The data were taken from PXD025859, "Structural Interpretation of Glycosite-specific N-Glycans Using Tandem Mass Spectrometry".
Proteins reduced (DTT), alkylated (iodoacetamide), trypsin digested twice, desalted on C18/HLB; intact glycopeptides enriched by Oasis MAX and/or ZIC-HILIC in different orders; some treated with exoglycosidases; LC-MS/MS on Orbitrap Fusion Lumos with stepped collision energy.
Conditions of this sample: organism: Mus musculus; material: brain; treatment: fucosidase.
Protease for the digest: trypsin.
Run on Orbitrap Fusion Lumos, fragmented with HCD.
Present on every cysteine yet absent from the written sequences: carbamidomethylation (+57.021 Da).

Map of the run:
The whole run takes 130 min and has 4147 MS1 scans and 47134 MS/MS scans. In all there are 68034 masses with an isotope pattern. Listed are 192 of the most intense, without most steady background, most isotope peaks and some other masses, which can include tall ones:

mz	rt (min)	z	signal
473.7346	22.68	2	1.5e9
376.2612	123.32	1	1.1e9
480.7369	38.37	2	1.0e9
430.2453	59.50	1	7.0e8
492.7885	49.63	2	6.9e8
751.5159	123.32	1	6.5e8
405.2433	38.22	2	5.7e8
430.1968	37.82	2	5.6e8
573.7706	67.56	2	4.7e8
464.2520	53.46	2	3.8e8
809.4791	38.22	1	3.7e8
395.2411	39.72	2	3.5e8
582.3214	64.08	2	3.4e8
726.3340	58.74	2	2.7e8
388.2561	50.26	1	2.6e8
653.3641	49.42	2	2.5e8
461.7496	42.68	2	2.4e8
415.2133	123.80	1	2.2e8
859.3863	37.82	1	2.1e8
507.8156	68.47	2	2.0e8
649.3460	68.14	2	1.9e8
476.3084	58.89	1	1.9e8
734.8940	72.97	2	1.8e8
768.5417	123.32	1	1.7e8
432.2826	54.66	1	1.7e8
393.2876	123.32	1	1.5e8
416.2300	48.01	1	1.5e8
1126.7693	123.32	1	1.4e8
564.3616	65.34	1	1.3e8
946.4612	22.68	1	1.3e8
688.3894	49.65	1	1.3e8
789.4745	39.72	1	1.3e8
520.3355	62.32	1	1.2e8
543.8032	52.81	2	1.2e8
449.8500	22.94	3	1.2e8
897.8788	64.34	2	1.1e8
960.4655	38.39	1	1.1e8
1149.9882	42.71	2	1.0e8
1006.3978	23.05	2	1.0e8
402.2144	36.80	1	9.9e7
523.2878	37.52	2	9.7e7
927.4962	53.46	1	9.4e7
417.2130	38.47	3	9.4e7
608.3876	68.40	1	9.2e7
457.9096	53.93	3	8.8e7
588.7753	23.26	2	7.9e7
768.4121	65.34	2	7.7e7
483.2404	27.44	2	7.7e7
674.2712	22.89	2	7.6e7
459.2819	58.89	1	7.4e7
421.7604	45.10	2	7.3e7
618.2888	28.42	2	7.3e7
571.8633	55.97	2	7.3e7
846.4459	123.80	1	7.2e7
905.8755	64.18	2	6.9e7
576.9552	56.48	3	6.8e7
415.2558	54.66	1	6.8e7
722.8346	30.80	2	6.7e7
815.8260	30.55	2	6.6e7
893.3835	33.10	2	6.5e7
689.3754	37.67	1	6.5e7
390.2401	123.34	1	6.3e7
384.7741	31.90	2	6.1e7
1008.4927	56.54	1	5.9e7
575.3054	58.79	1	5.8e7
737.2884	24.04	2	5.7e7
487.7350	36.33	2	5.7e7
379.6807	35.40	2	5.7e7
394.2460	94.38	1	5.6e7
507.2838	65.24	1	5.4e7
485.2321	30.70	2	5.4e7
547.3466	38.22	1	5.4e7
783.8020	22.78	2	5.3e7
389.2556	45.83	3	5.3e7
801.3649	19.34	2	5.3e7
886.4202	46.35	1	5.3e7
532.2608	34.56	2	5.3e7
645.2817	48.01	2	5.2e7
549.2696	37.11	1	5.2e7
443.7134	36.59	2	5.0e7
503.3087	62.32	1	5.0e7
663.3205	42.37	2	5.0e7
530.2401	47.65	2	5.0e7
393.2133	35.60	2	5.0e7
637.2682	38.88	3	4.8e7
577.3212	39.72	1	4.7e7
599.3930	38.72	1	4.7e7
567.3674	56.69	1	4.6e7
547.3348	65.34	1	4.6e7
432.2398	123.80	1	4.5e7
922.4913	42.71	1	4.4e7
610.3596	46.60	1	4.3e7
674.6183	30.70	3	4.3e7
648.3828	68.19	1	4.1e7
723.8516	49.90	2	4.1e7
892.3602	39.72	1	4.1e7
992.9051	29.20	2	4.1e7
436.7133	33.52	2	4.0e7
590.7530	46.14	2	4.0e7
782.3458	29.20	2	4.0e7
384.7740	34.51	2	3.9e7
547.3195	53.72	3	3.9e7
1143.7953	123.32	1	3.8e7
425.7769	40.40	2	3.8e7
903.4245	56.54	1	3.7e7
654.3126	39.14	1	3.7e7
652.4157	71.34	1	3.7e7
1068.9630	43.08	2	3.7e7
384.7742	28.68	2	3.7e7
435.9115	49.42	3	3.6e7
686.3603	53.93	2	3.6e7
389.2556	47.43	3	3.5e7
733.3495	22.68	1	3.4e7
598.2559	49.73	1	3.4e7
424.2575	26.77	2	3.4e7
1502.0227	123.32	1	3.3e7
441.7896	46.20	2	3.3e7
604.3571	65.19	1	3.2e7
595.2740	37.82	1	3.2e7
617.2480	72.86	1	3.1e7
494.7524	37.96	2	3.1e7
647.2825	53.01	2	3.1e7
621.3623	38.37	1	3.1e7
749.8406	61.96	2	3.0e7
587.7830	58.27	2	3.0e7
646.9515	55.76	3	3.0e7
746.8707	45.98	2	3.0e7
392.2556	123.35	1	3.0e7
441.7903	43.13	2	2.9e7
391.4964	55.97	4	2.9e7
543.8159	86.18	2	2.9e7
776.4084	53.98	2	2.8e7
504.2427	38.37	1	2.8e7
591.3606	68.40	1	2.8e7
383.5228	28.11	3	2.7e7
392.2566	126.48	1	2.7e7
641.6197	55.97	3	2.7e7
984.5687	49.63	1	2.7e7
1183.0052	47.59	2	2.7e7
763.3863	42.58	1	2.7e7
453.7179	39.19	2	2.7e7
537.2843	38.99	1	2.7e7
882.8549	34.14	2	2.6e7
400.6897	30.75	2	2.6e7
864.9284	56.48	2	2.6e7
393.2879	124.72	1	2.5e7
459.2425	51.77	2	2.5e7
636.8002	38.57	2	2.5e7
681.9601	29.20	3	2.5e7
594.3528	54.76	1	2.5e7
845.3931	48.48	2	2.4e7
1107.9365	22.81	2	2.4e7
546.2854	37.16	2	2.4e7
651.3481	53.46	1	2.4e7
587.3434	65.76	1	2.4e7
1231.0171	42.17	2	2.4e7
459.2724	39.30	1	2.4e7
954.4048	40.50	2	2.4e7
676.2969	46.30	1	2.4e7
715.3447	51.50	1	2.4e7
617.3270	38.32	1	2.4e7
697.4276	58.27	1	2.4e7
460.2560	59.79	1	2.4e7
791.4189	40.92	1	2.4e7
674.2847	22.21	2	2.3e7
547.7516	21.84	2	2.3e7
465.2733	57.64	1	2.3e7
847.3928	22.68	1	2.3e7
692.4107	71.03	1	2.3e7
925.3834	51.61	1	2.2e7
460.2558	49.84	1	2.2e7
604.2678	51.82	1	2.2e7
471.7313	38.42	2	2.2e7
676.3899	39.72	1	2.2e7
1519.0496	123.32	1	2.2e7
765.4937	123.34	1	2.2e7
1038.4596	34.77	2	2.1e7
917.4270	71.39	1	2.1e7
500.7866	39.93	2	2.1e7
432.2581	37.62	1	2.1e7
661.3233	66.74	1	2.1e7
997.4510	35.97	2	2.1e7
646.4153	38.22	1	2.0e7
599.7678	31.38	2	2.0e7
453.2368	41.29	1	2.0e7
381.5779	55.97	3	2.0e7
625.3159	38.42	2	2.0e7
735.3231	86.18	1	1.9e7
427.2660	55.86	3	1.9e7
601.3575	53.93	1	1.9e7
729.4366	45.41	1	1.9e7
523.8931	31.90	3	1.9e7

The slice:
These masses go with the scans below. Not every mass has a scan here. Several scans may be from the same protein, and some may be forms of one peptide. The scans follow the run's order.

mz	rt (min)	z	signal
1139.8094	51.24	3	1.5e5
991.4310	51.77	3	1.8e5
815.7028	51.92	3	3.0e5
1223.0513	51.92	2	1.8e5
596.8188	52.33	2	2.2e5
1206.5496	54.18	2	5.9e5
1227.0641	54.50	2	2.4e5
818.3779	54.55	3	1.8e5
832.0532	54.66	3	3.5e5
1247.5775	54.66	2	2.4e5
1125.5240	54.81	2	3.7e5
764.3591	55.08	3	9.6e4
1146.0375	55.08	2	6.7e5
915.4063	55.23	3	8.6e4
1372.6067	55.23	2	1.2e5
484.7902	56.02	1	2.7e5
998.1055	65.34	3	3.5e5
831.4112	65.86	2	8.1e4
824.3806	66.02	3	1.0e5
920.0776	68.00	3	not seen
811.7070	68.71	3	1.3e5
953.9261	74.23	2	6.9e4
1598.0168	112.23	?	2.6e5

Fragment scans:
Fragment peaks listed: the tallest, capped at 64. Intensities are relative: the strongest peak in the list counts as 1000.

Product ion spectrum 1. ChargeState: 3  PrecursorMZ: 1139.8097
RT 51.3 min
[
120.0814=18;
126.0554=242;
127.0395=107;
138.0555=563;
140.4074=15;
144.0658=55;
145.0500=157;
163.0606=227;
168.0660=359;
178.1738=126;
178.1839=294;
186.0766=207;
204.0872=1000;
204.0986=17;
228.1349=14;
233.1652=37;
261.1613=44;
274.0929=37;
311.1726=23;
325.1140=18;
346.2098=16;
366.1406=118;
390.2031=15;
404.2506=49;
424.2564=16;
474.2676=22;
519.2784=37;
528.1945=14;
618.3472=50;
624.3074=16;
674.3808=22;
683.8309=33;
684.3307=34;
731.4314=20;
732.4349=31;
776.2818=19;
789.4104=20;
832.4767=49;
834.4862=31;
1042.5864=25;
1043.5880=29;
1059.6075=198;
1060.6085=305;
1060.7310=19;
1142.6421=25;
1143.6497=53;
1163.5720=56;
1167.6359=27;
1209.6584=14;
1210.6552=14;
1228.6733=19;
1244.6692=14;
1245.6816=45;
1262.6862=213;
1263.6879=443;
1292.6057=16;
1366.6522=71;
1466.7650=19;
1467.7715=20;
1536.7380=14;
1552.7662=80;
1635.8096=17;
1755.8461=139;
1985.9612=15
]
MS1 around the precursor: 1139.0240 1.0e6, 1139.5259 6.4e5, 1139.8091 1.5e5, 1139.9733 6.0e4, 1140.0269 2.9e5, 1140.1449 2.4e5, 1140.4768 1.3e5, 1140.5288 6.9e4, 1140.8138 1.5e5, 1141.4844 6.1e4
What each peak is: 120.0814: imm(F); 138.0555: HexNAc fragment oxonium; 144.0658: HexNAc fragment oxonium; 168.0660: HexNAc-2H2O oxonium; 186.0766: HexNAc-H2O oxonium; 204.0872: HexNAc oxonium; 233.1652: a2; 261.1613: b2; 346.2098: y3; 366.1406: HexHexNAc oxonium; 390.2031: b3; 474.2676: y4; 528.1945: Hex2HexNAc oxonium; 674.3808: y6; 789.4104: y7; 1163.5720: y10; 1292.6057: y11; 1552.7662: Y0; 1755.8461: Y1
Candidate: FLEPYN[Glycan:HexNAc2Hex9]DSIQAQK
Reliability: 90%

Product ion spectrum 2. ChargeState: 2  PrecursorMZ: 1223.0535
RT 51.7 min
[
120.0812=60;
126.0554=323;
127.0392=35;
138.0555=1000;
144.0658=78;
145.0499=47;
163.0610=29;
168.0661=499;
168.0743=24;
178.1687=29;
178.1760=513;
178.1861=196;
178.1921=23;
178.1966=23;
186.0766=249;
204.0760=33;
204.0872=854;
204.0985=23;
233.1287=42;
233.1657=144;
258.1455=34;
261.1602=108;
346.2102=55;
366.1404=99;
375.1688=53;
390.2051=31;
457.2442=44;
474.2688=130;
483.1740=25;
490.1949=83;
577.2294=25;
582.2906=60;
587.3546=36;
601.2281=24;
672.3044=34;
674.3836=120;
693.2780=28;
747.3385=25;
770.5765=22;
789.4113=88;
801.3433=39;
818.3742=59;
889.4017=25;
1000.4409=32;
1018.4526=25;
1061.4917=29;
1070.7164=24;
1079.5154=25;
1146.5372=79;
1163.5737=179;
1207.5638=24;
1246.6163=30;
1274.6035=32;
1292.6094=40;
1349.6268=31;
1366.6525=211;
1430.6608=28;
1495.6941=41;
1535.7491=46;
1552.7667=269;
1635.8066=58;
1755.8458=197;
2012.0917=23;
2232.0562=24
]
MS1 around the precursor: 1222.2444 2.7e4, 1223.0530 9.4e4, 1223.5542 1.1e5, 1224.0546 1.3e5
What each peak is: 120.0812: imm(F); 138.0555: HexNAc fragment oxonium; 144.0658: HexNAc fragment oxonium; 168.0661: HexNAc-2H2O oxonium; 186.0766: HexNAc-H2O oxonium; 204.0872: HexNAc oxonium; 233.1657: a2; 258.1455: y2-NH3; 261.1602: b2; 346.2102: y3; 366.1404: HexHexNAc oxonium; 375.1688: PYN internal; 390.2051: b3; 457.2442: y4-NH3; 474.2688: y4; 490.1949: PYND internal; 577.2294: PYNDS internal; 582.2906: y10 2+; 587.3546: y5; 674.3836: y6; 747.3385: b6-NH3; 789.4113: y7; 1061.4917: b9-H2O; 1079.5154: b9; 1146.5372: y10-NH3; 1163.5737: y10; 1207.5638: b10; 1274.6035: y11-H2O; 1292.6094: y11; 1552.7667: Y0; 1755.8458: Y1
Candidate: FLEPYNDSIQAQK plus an N-glycan near 892 Da; its composition is open
Reliability: 90%

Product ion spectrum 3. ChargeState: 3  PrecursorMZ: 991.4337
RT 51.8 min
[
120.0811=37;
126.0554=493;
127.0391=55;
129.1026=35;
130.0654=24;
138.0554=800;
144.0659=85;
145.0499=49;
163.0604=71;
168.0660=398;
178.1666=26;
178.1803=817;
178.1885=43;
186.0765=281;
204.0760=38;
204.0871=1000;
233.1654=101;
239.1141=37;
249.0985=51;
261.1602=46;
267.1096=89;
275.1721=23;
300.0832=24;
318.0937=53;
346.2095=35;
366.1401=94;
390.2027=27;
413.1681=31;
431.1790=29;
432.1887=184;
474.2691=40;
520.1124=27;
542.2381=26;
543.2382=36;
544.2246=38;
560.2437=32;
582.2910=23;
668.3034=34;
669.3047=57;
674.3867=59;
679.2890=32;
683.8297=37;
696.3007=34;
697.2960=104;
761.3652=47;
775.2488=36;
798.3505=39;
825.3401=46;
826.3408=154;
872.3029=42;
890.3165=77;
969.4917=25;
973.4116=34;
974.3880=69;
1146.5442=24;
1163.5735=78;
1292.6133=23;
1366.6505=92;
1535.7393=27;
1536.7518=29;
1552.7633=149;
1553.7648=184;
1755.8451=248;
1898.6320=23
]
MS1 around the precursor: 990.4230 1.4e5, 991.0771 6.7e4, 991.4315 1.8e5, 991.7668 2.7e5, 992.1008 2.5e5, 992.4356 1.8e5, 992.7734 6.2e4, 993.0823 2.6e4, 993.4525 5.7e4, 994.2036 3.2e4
What each peak is: 120.0811: imm(F); 129.1026: y1-H2O; 138.0554: HexNAc fragment oxonium; 144.0659: HexNAc fragment oxonium; 168.0660: HexNAc-2H2O oxonium; 186.0765: HexNAc-H2O oxonium; 204.0871: HexNAc oxonium; 233.1654: a2; 261.1602: b2; 275.1721: y2; 346.2095: y3; 366.1401: HexHexNAc oxonium; 390.2027: b3; 474.2691: y4; 582.2910: y10 2+; 674.3867: y6; 1146.5442: y10-NH3; 1163.5735: y10; 1292.6133: y11; 1552.7633: Y0; 1553.7648: Y0 13C; 1755.8451: Y1
Candidate: FLEPYN[Glycan:HexNAc3Hex5]DSIQAQK
Reliability: 90%

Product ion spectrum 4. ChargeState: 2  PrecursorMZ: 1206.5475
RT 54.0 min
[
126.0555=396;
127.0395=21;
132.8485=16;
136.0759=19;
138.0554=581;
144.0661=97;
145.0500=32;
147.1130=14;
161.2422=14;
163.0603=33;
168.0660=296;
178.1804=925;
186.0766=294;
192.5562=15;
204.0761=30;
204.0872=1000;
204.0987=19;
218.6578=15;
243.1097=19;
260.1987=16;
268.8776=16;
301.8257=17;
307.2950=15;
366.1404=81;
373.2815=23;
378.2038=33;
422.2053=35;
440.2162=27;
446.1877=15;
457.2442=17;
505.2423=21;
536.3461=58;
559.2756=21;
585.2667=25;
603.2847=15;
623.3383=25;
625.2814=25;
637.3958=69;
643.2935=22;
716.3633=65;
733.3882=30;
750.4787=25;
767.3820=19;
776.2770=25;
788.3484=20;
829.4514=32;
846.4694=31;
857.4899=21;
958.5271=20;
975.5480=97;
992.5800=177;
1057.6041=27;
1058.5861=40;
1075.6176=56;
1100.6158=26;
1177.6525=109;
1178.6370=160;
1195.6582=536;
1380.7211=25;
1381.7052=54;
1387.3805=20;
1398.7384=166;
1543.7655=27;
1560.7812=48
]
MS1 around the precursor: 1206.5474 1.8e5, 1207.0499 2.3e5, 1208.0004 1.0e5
What each peak is: 136.0759: imm(Y); 138.0554: HexNAc fragment oxonium; 144.0661: HexNAc fragment oxonium; 147.1130: y1; 168.0660: HexNAc-2H2O oxonium; 186.0766: HexNAc-H2O oxonium; 204.0872: HexNAc oxonium; 243.1097: b2; 260.1987: y2; 366.1404: HexHexNAc oxonium; 373.2815: y3; 378.2038: ITY internal; 440.2162: b4-NH3; 457.2442: b4; 536.3461: y4; 603.2847: b5-NH3; 637.3958: y5; 716.3633: b6-NH3; 733.3882: b6; 750.4787: y6; 829.4514: b7-NH3; 846.4694: b7; 992.5800: Y0; 1195.6582: Y1; 1398.7384: Y2; 1560.7812: Y3
Candidate: QN[Glycan:HexNAc3Hex5]ITYLLK
Reliability: 90%

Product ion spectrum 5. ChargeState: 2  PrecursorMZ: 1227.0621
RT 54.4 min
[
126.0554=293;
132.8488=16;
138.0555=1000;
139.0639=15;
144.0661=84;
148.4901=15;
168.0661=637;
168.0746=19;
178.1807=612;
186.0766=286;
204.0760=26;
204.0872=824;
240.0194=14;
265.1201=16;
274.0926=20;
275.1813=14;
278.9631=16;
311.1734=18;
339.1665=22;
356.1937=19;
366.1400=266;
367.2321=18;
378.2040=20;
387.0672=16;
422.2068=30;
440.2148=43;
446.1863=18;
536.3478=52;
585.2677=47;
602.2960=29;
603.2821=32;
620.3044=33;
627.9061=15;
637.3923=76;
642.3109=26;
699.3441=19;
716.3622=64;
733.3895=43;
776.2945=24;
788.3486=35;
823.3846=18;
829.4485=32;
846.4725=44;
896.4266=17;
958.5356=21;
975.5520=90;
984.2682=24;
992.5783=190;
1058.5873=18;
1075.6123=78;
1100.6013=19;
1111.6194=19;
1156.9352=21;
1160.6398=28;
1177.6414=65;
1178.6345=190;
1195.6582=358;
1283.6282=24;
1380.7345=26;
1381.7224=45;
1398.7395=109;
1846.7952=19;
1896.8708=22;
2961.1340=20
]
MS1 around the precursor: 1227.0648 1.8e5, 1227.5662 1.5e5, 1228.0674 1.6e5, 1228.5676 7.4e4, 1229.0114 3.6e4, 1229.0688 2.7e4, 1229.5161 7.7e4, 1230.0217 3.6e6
What each peak is: 138.0555: HexNAc fragment oxonium; 144.0661: HexNAc fragment oxonium; 168.0661: HexNAc-2H2O oxonium; 186.0766: HexNAc-H2O oxonium; 204.0872: HexNAc oxonium; 265.1201: TY internal; 339.1665: b3-NH3; 356.1937: b3; 366.1400: HexHexNAc oxonium; 367.2321: y6-NH3 2+; 378.2040: ITY internal; 440.2148: b4-NH3; 536.3478: y4; 602.2960: b5-H2O; 603.2821: b5-NH3; 620.3044: b5; 637.3923: y5; 716.3622: b6-NH3; 733.3895: b6; 829.4485: b7-NH3; 846.4725: b7; 992.5783: Y0; 1195.6582: Y1; 1398.7395: Y2
Candidate: QN[Glycan:HexNAc4Hex4]ITYLLK
Reliability: 90%

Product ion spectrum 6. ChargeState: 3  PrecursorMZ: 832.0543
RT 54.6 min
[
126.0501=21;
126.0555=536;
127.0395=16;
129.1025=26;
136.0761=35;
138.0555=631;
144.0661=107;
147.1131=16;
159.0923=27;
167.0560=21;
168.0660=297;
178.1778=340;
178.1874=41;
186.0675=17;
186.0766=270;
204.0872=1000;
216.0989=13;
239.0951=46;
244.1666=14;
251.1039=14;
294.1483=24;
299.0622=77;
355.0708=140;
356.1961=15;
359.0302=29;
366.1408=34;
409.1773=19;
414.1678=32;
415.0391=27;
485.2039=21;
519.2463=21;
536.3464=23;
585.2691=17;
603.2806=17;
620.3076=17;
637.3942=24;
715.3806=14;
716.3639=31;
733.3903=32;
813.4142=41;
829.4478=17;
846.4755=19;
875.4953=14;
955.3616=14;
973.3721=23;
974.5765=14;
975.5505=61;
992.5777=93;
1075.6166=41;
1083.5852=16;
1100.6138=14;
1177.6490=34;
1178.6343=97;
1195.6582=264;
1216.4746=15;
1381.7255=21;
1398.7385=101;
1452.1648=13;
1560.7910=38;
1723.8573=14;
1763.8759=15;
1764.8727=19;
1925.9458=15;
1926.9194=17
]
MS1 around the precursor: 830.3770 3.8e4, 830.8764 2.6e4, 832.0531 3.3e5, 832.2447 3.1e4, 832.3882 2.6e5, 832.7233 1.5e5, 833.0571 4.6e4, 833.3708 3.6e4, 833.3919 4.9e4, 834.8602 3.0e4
What each peak is: 129.1025: y1-H2O; 136.0761: imm(Y); 138.0555: HexNAc fragment oxonium; 144.0661: HexNAc fragment oxonium; 147.1131: y1; 168.0660: HexNAc-2H2O oxonium; 186.0766: HexNAc-H2O oxonium; 204.0872: HexNAc oxonium; 356.1961: b3; 366.1408: HexHexNAc oxonium; 536.3464: y4; 603.2806: b5-NH3; 620.3076: b5; 637.3942: y5; 715.3806: b6-H2O; 716.3639: b6-NH3; 733.3903: b6; 829.4478: b7-NH3; 846.4755: b7; 992.5777: Y0; 1195.6582: Y1; 1398.7385: Y2; 1560.7910: Y3
Candidate: QN[Glycan:HexNAc5Hex3]ITYLLK
Reliability: 90%

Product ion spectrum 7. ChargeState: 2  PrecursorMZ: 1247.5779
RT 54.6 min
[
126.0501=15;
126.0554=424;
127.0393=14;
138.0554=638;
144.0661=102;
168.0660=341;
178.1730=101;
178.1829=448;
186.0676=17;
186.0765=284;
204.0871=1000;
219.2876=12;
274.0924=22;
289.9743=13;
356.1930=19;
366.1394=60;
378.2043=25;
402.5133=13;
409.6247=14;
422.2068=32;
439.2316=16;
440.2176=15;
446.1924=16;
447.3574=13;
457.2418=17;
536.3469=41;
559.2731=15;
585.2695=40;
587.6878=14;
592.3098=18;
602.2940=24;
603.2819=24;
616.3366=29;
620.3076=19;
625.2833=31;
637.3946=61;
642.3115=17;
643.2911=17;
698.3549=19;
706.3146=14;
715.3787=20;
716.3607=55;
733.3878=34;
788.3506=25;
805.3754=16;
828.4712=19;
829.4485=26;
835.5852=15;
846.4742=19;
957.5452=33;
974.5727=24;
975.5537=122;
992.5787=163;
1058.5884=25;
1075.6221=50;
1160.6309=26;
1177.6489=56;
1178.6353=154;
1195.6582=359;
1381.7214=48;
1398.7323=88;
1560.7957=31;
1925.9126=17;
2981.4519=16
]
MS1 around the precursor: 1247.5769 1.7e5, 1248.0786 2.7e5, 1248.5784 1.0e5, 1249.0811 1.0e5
What each peak is: 138.0554: HexNAc fragment oxonium; 144.0661: HexNAc fragment oxonium; 168.0660: HexNAc-2H2O oxonium; 186.0765: HexNAc-H2O oxonium; 204.0871: HexNAc oxonium; 356.1930: b3; 366.1394: HexHexNAc oxonium; 378.2043: ITY internal; 439.2316: b4-H2O; 440.2176: b4-NH3; 457.2418: b4; 536.3469: y4; 592.3098: a5; 602.2940: b5-H2O; 603.2819: b5-NH3; 620.3076: b5; 637.3946: y5; 715.3787: b6-H2O; 716.3607: b6-NH3; 733.3878: b6; 828.4712: b7-H2O; 829.4485: b7-NH3; 846.4742: b7; 992.5787: Y0; 1195.6582: Y1; 1398.7323: Y2; 1560.7957: Y3
Candidate: QN[Glycan:HexNAc5Hex3]ITYLLK
Reliability: 90%

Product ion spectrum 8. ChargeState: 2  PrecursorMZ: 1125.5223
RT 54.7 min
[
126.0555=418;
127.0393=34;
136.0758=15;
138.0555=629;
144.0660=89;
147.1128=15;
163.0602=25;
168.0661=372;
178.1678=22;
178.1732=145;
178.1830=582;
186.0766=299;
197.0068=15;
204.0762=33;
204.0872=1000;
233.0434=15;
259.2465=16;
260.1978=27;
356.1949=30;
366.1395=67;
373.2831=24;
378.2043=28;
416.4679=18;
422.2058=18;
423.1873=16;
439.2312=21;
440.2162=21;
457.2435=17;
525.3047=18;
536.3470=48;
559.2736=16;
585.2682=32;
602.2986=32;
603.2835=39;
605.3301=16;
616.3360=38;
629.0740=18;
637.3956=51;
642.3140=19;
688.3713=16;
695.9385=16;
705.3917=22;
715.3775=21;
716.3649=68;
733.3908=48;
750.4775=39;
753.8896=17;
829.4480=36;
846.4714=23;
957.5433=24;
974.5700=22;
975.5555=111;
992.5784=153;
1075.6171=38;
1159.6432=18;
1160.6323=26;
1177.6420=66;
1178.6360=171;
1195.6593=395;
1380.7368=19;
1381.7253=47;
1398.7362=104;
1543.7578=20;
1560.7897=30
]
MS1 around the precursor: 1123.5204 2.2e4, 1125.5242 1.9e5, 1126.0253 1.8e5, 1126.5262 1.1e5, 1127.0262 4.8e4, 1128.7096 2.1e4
What each peak is: 136.0758: imm(Y); 138.0555: HexNAc fragment oxonium; 144.0660: HexNAc fragment oxonium; 147.1128: y1; 168.0661: HexNAc-2H2O oxonium; 186.0766: HexNAc-H2O oxonium; 204.0872: HexNAc oxonium; 260.1978: y2; 356.1949: b3; 366.1395: HexHexNAc oxonium; 373.2831: y3; 378.2043: ITY internal; 439.2312: b4-H2O; 440.2162: b4-NH3; 457.2435: b4; 536.3470: y4; 602.2986: b5-H2O; 603.2835: b5-NH3; 637.3956: y5; 705.3917: a6; 715.3775: b6-H2O; 716.3649: b6-NH3; 733.3908: b6; 750.4775: y6; 829.4480: b7-NH3; 846.4714: b7; 992.5784: Y0; 1195.6593: Y1; 1398.7362: Y2; 1560.7897: Y3
Candidate: QN[Glycan:HexNAc3Hex4]ITYLLK
Reliability: 90%

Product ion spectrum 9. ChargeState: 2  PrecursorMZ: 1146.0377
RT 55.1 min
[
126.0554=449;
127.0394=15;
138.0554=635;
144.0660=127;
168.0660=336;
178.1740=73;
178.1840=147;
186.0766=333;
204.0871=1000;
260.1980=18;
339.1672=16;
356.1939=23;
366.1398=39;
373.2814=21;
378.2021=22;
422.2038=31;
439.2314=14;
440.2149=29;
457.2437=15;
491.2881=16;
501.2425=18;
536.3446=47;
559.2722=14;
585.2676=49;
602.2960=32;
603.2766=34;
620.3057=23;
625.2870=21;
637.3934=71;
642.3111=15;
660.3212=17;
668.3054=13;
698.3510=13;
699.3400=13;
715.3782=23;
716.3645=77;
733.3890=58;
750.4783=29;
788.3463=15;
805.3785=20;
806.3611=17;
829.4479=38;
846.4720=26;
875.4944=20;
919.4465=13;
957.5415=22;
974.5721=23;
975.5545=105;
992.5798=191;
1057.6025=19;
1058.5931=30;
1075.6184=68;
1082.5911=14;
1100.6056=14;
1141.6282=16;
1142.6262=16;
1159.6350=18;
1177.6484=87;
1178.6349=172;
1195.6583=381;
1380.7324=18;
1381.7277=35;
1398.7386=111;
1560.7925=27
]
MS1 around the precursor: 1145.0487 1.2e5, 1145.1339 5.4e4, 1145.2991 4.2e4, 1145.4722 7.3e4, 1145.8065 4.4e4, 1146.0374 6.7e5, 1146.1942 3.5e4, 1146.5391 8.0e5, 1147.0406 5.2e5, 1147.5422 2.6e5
What each peak is: 138.0554: HexNAc fragment oxonium; 144.0660: HexNAc fragment oxonium; 168.0660: HexNAc-2H2O oxonium; 186.0766: HexNAc-H2O oxonium; 204.0871: HexNAc oxonium; 260.1980: y2; 339.1672: b3-NH3; 356.1939: b3; 366.1398: HexHexNAc oxonium; 373.2814: y3; 378.2021: ITY internal; 439.2314: b4-H2O; 440.2149: b4-NH3; 457.2437: b4; 491.2881: ITYL internal; 536.3446: y4; 602.2960: b5-H2O; 603.2766: b5-NH3; 620.3057: b5; 637.3934: y5; 715.3782: b6-H2O; 716.3645: b6-NH3; 733.3890: b6; 750.4783: y6; 829.4479: b7-NH3; 846.4720: b7; 992.5798: Y0; 1195.6583: Y1; 1398.7386: Y2; 1560.7925: Y3
Candidate: QN[Glycan:HexNAc4Hex3]ITYLLK
Reliability: 90%

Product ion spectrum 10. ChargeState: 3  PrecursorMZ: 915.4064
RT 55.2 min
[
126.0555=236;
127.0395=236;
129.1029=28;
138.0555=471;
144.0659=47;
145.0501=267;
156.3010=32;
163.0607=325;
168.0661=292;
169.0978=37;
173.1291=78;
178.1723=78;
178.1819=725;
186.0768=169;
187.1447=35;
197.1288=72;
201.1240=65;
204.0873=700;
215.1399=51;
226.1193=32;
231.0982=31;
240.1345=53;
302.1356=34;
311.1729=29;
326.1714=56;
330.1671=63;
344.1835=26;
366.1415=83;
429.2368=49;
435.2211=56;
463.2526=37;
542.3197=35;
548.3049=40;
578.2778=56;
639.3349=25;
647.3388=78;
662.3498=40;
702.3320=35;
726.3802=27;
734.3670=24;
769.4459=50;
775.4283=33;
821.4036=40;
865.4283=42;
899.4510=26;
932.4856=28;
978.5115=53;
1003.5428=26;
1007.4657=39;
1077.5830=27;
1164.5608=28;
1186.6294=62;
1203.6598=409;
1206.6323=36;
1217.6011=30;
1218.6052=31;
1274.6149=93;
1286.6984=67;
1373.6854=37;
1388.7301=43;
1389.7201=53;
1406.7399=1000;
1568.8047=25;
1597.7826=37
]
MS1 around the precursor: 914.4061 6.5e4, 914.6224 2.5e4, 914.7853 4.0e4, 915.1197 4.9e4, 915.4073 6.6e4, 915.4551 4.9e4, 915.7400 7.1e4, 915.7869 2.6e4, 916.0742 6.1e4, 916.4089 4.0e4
What each peak is: 129.1029: y1-H2O; 138.0555: HexNAc fragment oxonium; 144.0659: HexNAc fragment oxonium; 168.0661: HexNAc-2H2O oxonium; 173.1291: a2; 186.0768: HexNAc-H2O oxonium; 201.1240: b2; 204.0873: HexNAc oxonium; 330.1671: b3; 366.1415: HexHexNAc oxonium; 429.2368: b4; 435.2211: y4; 542.3197: b5; 548.3049: y5; 639.3349: b6-NH3; 662.3498: y6; 769.4459: b7; 775.4283: y7; 1003.5428: y9; 1203.6598: Y0; 1406.7399: Y1
Candidate: SLEVLN[Glycan:HexNAc2Hex7]LSSNK
Reliability: 90%

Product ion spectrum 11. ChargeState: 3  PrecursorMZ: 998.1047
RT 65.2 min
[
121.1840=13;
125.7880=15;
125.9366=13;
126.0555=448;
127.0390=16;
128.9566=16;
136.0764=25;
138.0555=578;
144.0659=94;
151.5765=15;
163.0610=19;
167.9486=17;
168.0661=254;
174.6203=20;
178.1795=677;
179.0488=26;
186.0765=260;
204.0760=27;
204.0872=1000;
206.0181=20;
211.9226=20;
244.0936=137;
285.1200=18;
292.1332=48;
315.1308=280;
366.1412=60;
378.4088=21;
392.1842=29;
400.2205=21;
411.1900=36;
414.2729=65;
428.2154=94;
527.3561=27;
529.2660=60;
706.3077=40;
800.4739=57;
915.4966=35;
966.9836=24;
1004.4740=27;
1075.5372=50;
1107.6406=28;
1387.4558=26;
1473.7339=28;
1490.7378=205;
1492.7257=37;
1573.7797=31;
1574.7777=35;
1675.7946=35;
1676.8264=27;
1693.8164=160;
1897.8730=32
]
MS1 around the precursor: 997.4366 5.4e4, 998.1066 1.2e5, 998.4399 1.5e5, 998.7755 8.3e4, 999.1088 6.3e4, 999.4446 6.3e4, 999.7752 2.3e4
What each peak is: 138.0555: HexNAc fragment oxonium; 144.0659: HexNAc fragment oxonium; 168.0661: HexNAc-2H2O oxonium; 186.0765: HexNAc-H2O oxonium; 204.0872: HexNAc oxonium; 285.1200: b3-H2O; 366.1412: HexHexNAc oxonium; 414.2729: y4; 527.3561: y5; 529.2660: y9-H2O 2+; 800.4739: y7; 915.4966: y8; 1075.5372: y9; 1490.7378: Y0; 1693.8164: Y1
Candidate: N[Glycan:HexNAc5Hex3]STLCDLCIGPLK
Reliability: 90%

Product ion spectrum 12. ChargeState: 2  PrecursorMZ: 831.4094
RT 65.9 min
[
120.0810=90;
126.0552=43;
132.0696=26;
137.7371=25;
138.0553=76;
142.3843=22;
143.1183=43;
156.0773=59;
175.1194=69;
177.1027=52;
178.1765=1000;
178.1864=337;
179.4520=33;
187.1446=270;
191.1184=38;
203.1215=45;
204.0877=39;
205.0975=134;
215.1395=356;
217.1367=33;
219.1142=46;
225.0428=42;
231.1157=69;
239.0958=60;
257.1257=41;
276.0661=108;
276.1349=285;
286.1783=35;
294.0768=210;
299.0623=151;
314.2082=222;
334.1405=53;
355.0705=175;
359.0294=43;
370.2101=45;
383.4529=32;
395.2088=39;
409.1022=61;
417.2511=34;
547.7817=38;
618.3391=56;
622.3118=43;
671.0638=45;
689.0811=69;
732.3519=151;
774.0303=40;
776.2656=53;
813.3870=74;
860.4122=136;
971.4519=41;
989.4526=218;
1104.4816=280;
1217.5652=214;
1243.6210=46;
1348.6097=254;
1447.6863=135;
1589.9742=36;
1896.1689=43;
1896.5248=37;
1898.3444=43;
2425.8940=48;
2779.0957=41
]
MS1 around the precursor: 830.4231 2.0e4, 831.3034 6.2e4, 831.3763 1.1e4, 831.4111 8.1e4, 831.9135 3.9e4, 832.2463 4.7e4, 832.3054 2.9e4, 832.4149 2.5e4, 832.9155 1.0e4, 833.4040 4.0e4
What each peak is: 175.1194: y1; 187.1446: a2; 215.1395: b2; 314.2082: b3; 417.2511: y3; 732.3519: y6; 860.4122: y7; 971.4519: y8-H2O; 989.4526: y8; 1104.4816: y9; 1217.5652: y10; 1348.6097: y11; 1447.6863: y12
Candidate: TLVMLDEQGEQ[Deamidated]LER
Reliability: 95%

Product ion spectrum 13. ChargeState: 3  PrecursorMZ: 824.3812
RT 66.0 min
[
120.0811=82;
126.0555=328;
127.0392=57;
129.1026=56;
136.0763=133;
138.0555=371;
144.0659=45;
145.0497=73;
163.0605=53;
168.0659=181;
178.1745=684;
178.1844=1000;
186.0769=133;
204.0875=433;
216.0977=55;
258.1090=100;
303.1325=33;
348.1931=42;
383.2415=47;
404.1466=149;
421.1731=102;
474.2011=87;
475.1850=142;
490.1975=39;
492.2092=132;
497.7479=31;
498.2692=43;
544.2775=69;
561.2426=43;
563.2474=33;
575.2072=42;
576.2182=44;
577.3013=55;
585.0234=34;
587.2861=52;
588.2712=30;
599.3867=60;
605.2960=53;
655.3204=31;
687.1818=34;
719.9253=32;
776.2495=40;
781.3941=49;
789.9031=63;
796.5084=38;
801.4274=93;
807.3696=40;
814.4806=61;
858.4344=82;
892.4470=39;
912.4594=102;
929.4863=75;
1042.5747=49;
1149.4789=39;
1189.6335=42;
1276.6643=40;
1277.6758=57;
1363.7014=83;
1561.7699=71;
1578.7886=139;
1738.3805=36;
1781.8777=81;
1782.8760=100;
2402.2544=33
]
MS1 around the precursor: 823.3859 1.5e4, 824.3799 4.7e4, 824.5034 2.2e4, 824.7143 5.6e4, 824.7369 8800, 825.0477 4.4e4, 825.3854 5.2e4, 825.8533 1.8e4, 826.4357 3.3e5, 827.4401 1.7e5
What each peak is: 120.0811: imm(F); 129.1026: y1-H2O; 138.0555: HexNAc fragment oxonium; 144.0659: HexNAc fragment oxonium; 168.0659: HexNAc-2H2O oxonium; 186.0769: HexNAc-H2O oxonium; 204.0875: HexNAc oxonium; 216.0977: b2; 303.1325: b3; 348.1931: SFI internal; 383.2415: y3; 498.2692: y4; 789.9031: Y0 2+; 801.4274: y7; 912.4594: y8-NH3; 929.4863: y8; 1042.5747: y9; 1189.6335: y10; 1276.6643: y11; 1277.6758: y11 13C; 1363.7014: y12; 1578.7886: Y0; 1781.8777: Y1; 1782.8760: Y1 13C
Candidate: TNSSFIQGFVDHVK plus an N-glycan near 892 Da; its composition is open
Reliability: 90%

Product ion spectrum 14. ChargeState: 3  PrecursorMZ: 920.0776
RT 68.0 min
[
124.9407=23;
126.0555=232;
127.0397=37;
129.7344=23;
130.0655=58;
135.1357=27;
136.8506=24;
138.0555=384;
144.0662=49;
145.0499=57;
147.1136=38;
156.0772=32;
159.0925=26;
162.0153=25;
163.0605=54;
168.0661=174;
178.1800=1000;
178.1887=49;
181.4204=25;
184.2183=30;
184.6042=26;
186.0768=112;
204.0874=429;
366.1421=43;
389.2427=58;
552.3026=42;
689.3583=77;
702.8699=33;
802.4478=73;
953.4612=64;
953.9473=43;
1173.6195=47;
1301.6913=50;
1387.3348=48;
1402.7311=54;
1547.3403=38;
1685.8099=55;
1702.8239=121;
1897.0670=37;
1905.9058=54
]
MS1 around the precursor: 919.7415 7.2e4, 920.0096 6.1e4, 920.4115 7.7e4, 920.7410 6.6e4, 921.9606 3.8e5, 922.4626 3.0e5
What each peak is: 130.0655: y2-NH3 2+; 138.0555: HexNAc fragment oxonium; 144.0662: HexNAc fragment oxonium; 147.1136: y1; 168.0661: HexNAc-2H2O oxonium; 186.0768: HexNAc-H2O oxonium; 204.0874: HexNAc oxonium; 366.1421: HexHexNAc oxonium; 389.2427: y3; 552.3026: y4; 689.3583: y5; 802.4478: y6; 953.4612: Y1 2+; 1173.6195: y9; 1301.6913: y10; 1402.7311: y11; 1702.8239: Y0; 1905.9058: Y1
Candidate: DN[Glycan:HexNAc2Hex4]ATQEEILHYLEK selected as M+1
Reliability: 90%

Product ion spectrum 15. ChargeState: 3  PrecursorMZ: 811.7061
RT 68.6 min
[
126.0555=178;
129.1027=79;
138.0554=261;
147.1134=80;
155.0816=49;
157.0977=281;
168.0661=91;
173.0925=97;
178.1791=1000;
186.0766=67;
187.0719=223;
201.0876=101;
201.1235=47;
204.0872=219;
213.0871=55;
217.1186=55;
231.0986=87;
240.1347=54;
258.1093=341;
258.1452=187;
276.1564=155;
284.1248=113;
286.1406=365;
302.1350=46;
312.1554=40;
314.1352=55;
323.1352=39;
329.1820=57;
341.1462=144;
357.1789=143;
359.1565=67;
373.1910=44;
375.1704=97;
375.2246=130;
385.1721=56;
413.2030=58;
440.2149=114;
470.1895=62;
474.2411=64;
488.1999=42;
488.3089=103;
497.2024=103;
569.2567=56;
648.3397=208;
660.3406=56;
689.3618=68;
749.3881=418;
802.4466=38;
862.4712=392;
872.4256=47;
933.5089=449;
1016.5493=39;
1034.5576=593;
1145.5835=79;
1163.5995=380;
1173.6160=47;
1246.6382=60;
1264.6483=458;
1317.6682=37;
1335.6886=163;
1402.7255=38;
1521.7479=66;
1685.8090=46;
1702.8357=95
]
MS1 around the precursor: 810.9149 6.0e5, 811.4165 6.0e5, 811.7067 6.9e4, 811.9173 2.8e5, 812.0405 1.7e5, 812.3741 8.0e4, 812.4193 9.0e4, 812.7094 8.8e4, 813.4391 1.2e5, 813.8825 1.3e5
What each peak is: none made
Candidate: no reliable match

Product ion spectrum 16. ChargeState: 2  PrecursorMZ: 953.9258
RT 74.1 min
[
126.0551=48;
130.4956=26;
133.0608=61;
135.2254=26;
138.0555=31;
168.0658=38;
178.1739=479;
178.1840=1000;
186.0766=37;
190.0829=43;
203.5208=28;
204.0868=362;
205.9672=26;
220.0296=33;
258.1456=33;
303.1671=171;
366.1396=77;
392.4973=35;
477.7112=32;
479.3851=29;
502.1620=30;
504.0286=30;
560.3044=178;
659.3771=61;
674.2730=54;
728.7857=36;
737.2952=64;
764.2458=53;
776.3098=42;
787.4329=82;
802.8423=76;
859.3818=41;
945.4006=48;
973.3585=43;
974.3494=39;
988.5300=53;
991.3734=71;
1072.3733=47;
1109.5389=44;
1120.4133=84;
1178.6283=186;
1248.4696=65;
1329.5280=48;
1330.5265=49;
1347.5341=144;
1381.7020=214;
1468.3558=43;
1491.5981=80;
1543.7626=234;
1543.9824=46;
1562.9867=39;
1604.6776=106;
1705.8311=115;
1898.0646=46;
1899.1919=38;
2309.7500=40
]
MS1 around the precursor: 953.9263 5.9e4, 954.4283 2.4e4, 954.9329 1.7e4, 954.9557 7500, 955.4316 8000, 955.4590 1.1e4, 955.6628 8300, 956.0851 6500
What each peak is: 133.0608: y1; 190.0829: y2; 258.1456: SGI internal; 303.1671: y3; 502.1620: b4-H2O; 560.3044: y6; 659.3771: y7; 764.2458: b6; 787.4329: y8; 945.4006: parent-NH3 2+; 973.3585: b8-H2O; 974.3494: b8-NH3; 991.3734: b8; 1120.4133: b9; 1248.4696: b10; 1329.5280: b11-H2O; 1330.5265: b11-NH3; 1347.5341: b11; 1491.5981: b13; 1604.6776: b14
Candidate: ENEM[Oxidation]DENLEQVSGIIGN
Reliability: 99%

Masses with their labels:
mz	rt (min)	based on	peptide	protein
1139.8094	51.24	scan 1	FLEPYN[Glycan:HexNAc2Hex9]DSIQAQK	Atp1b2
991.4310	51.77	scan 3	FLEPYN[Glycan:HexNAc3Hex5]DSIQAQK	Atp1b2
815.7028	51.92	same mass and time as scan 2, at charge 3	FLEPYNDSIQAQK carrying about 892 Da of N-glycan of unsettled composition	Atp1b2
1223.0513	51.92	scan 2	FLEPYNDSIQAQK plus an N-glycan near 892 Da; its composition is open	Atp1b2
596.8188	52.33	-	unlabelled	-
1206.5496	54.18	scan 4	QN[Glycan:HexNAc3Hex5]ITYLLK	Omg
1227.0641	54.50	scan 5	QN[Glycan:HexNAc4Hex4]ITYLLK	Omg
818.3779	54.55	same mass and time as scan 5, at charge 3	QN[Glycan:HexNAc4Hex4]ITYLLK	Omg
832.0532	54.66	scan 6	QN[Glycan:HexNAc5Hex3]ITYLLK	Omg
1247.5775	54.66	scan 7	QN[Glycan:HexNAc5Hex3]ITYLLK	Omg
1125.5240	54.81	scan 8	QN[Glycan:HexNAc3Hex4]ITYLLK	Omg
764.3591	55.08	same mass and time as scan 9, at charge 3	QN[Glycan:HexNAc4Hex3]ITYLLK	Omg
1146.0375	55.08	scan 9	QN[Glycan:HexNAc4Hex3]ITYLLK	Omg
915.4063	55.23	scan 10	SLEVLN[Glycan:HexNAc2Hex7]LSSNK	Omg
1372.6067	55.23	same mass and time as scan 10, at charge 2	SLEVLN[Glycan:HexNAc2Hex7]LSSNK	Omg
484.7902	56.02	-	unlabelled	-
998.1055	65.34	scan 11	N[Glycan:HexNAc5Hex3]STLCDLCIGPLK	Tf
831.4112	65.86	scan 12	TLVMLDEQGEQ[Deamidated]LER	Snap25
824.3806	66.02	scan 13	TNSSFIQGFVDHVK plus an N-glycan near 892 Da; its composition is open	Psap
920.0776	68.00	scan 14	DN[Glycan:HexNAc2Hex4]ATQEEILHYLEK selected as M+1	Psap
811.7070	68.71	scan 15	unlabelled	-
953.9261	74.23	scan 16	ENEM[Oxidation]DENLEQVSGIIGN	Snap25
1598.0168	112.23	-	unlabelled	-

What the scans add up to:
- Scans 4, 5, 6, 7, 8, 9 and 10: 2 peptides of Oligodendrocyte-myelin glycoprotein (Omg, Q63912). These scans cover residues 147-157 and 233-240 of its 440 residues.
- Scans 12 and 16: 2 peptides of Synaptosomal-associated protein 25 (Snap25, P60879). These scans cover residues 46-59 and 143-159 of its 206 residues.
- Scans 13 and 14: 2 peptides of Prosaposin (Psap, Q61207). These scans cover residues 79-92 and 213-226 of its 557 residues.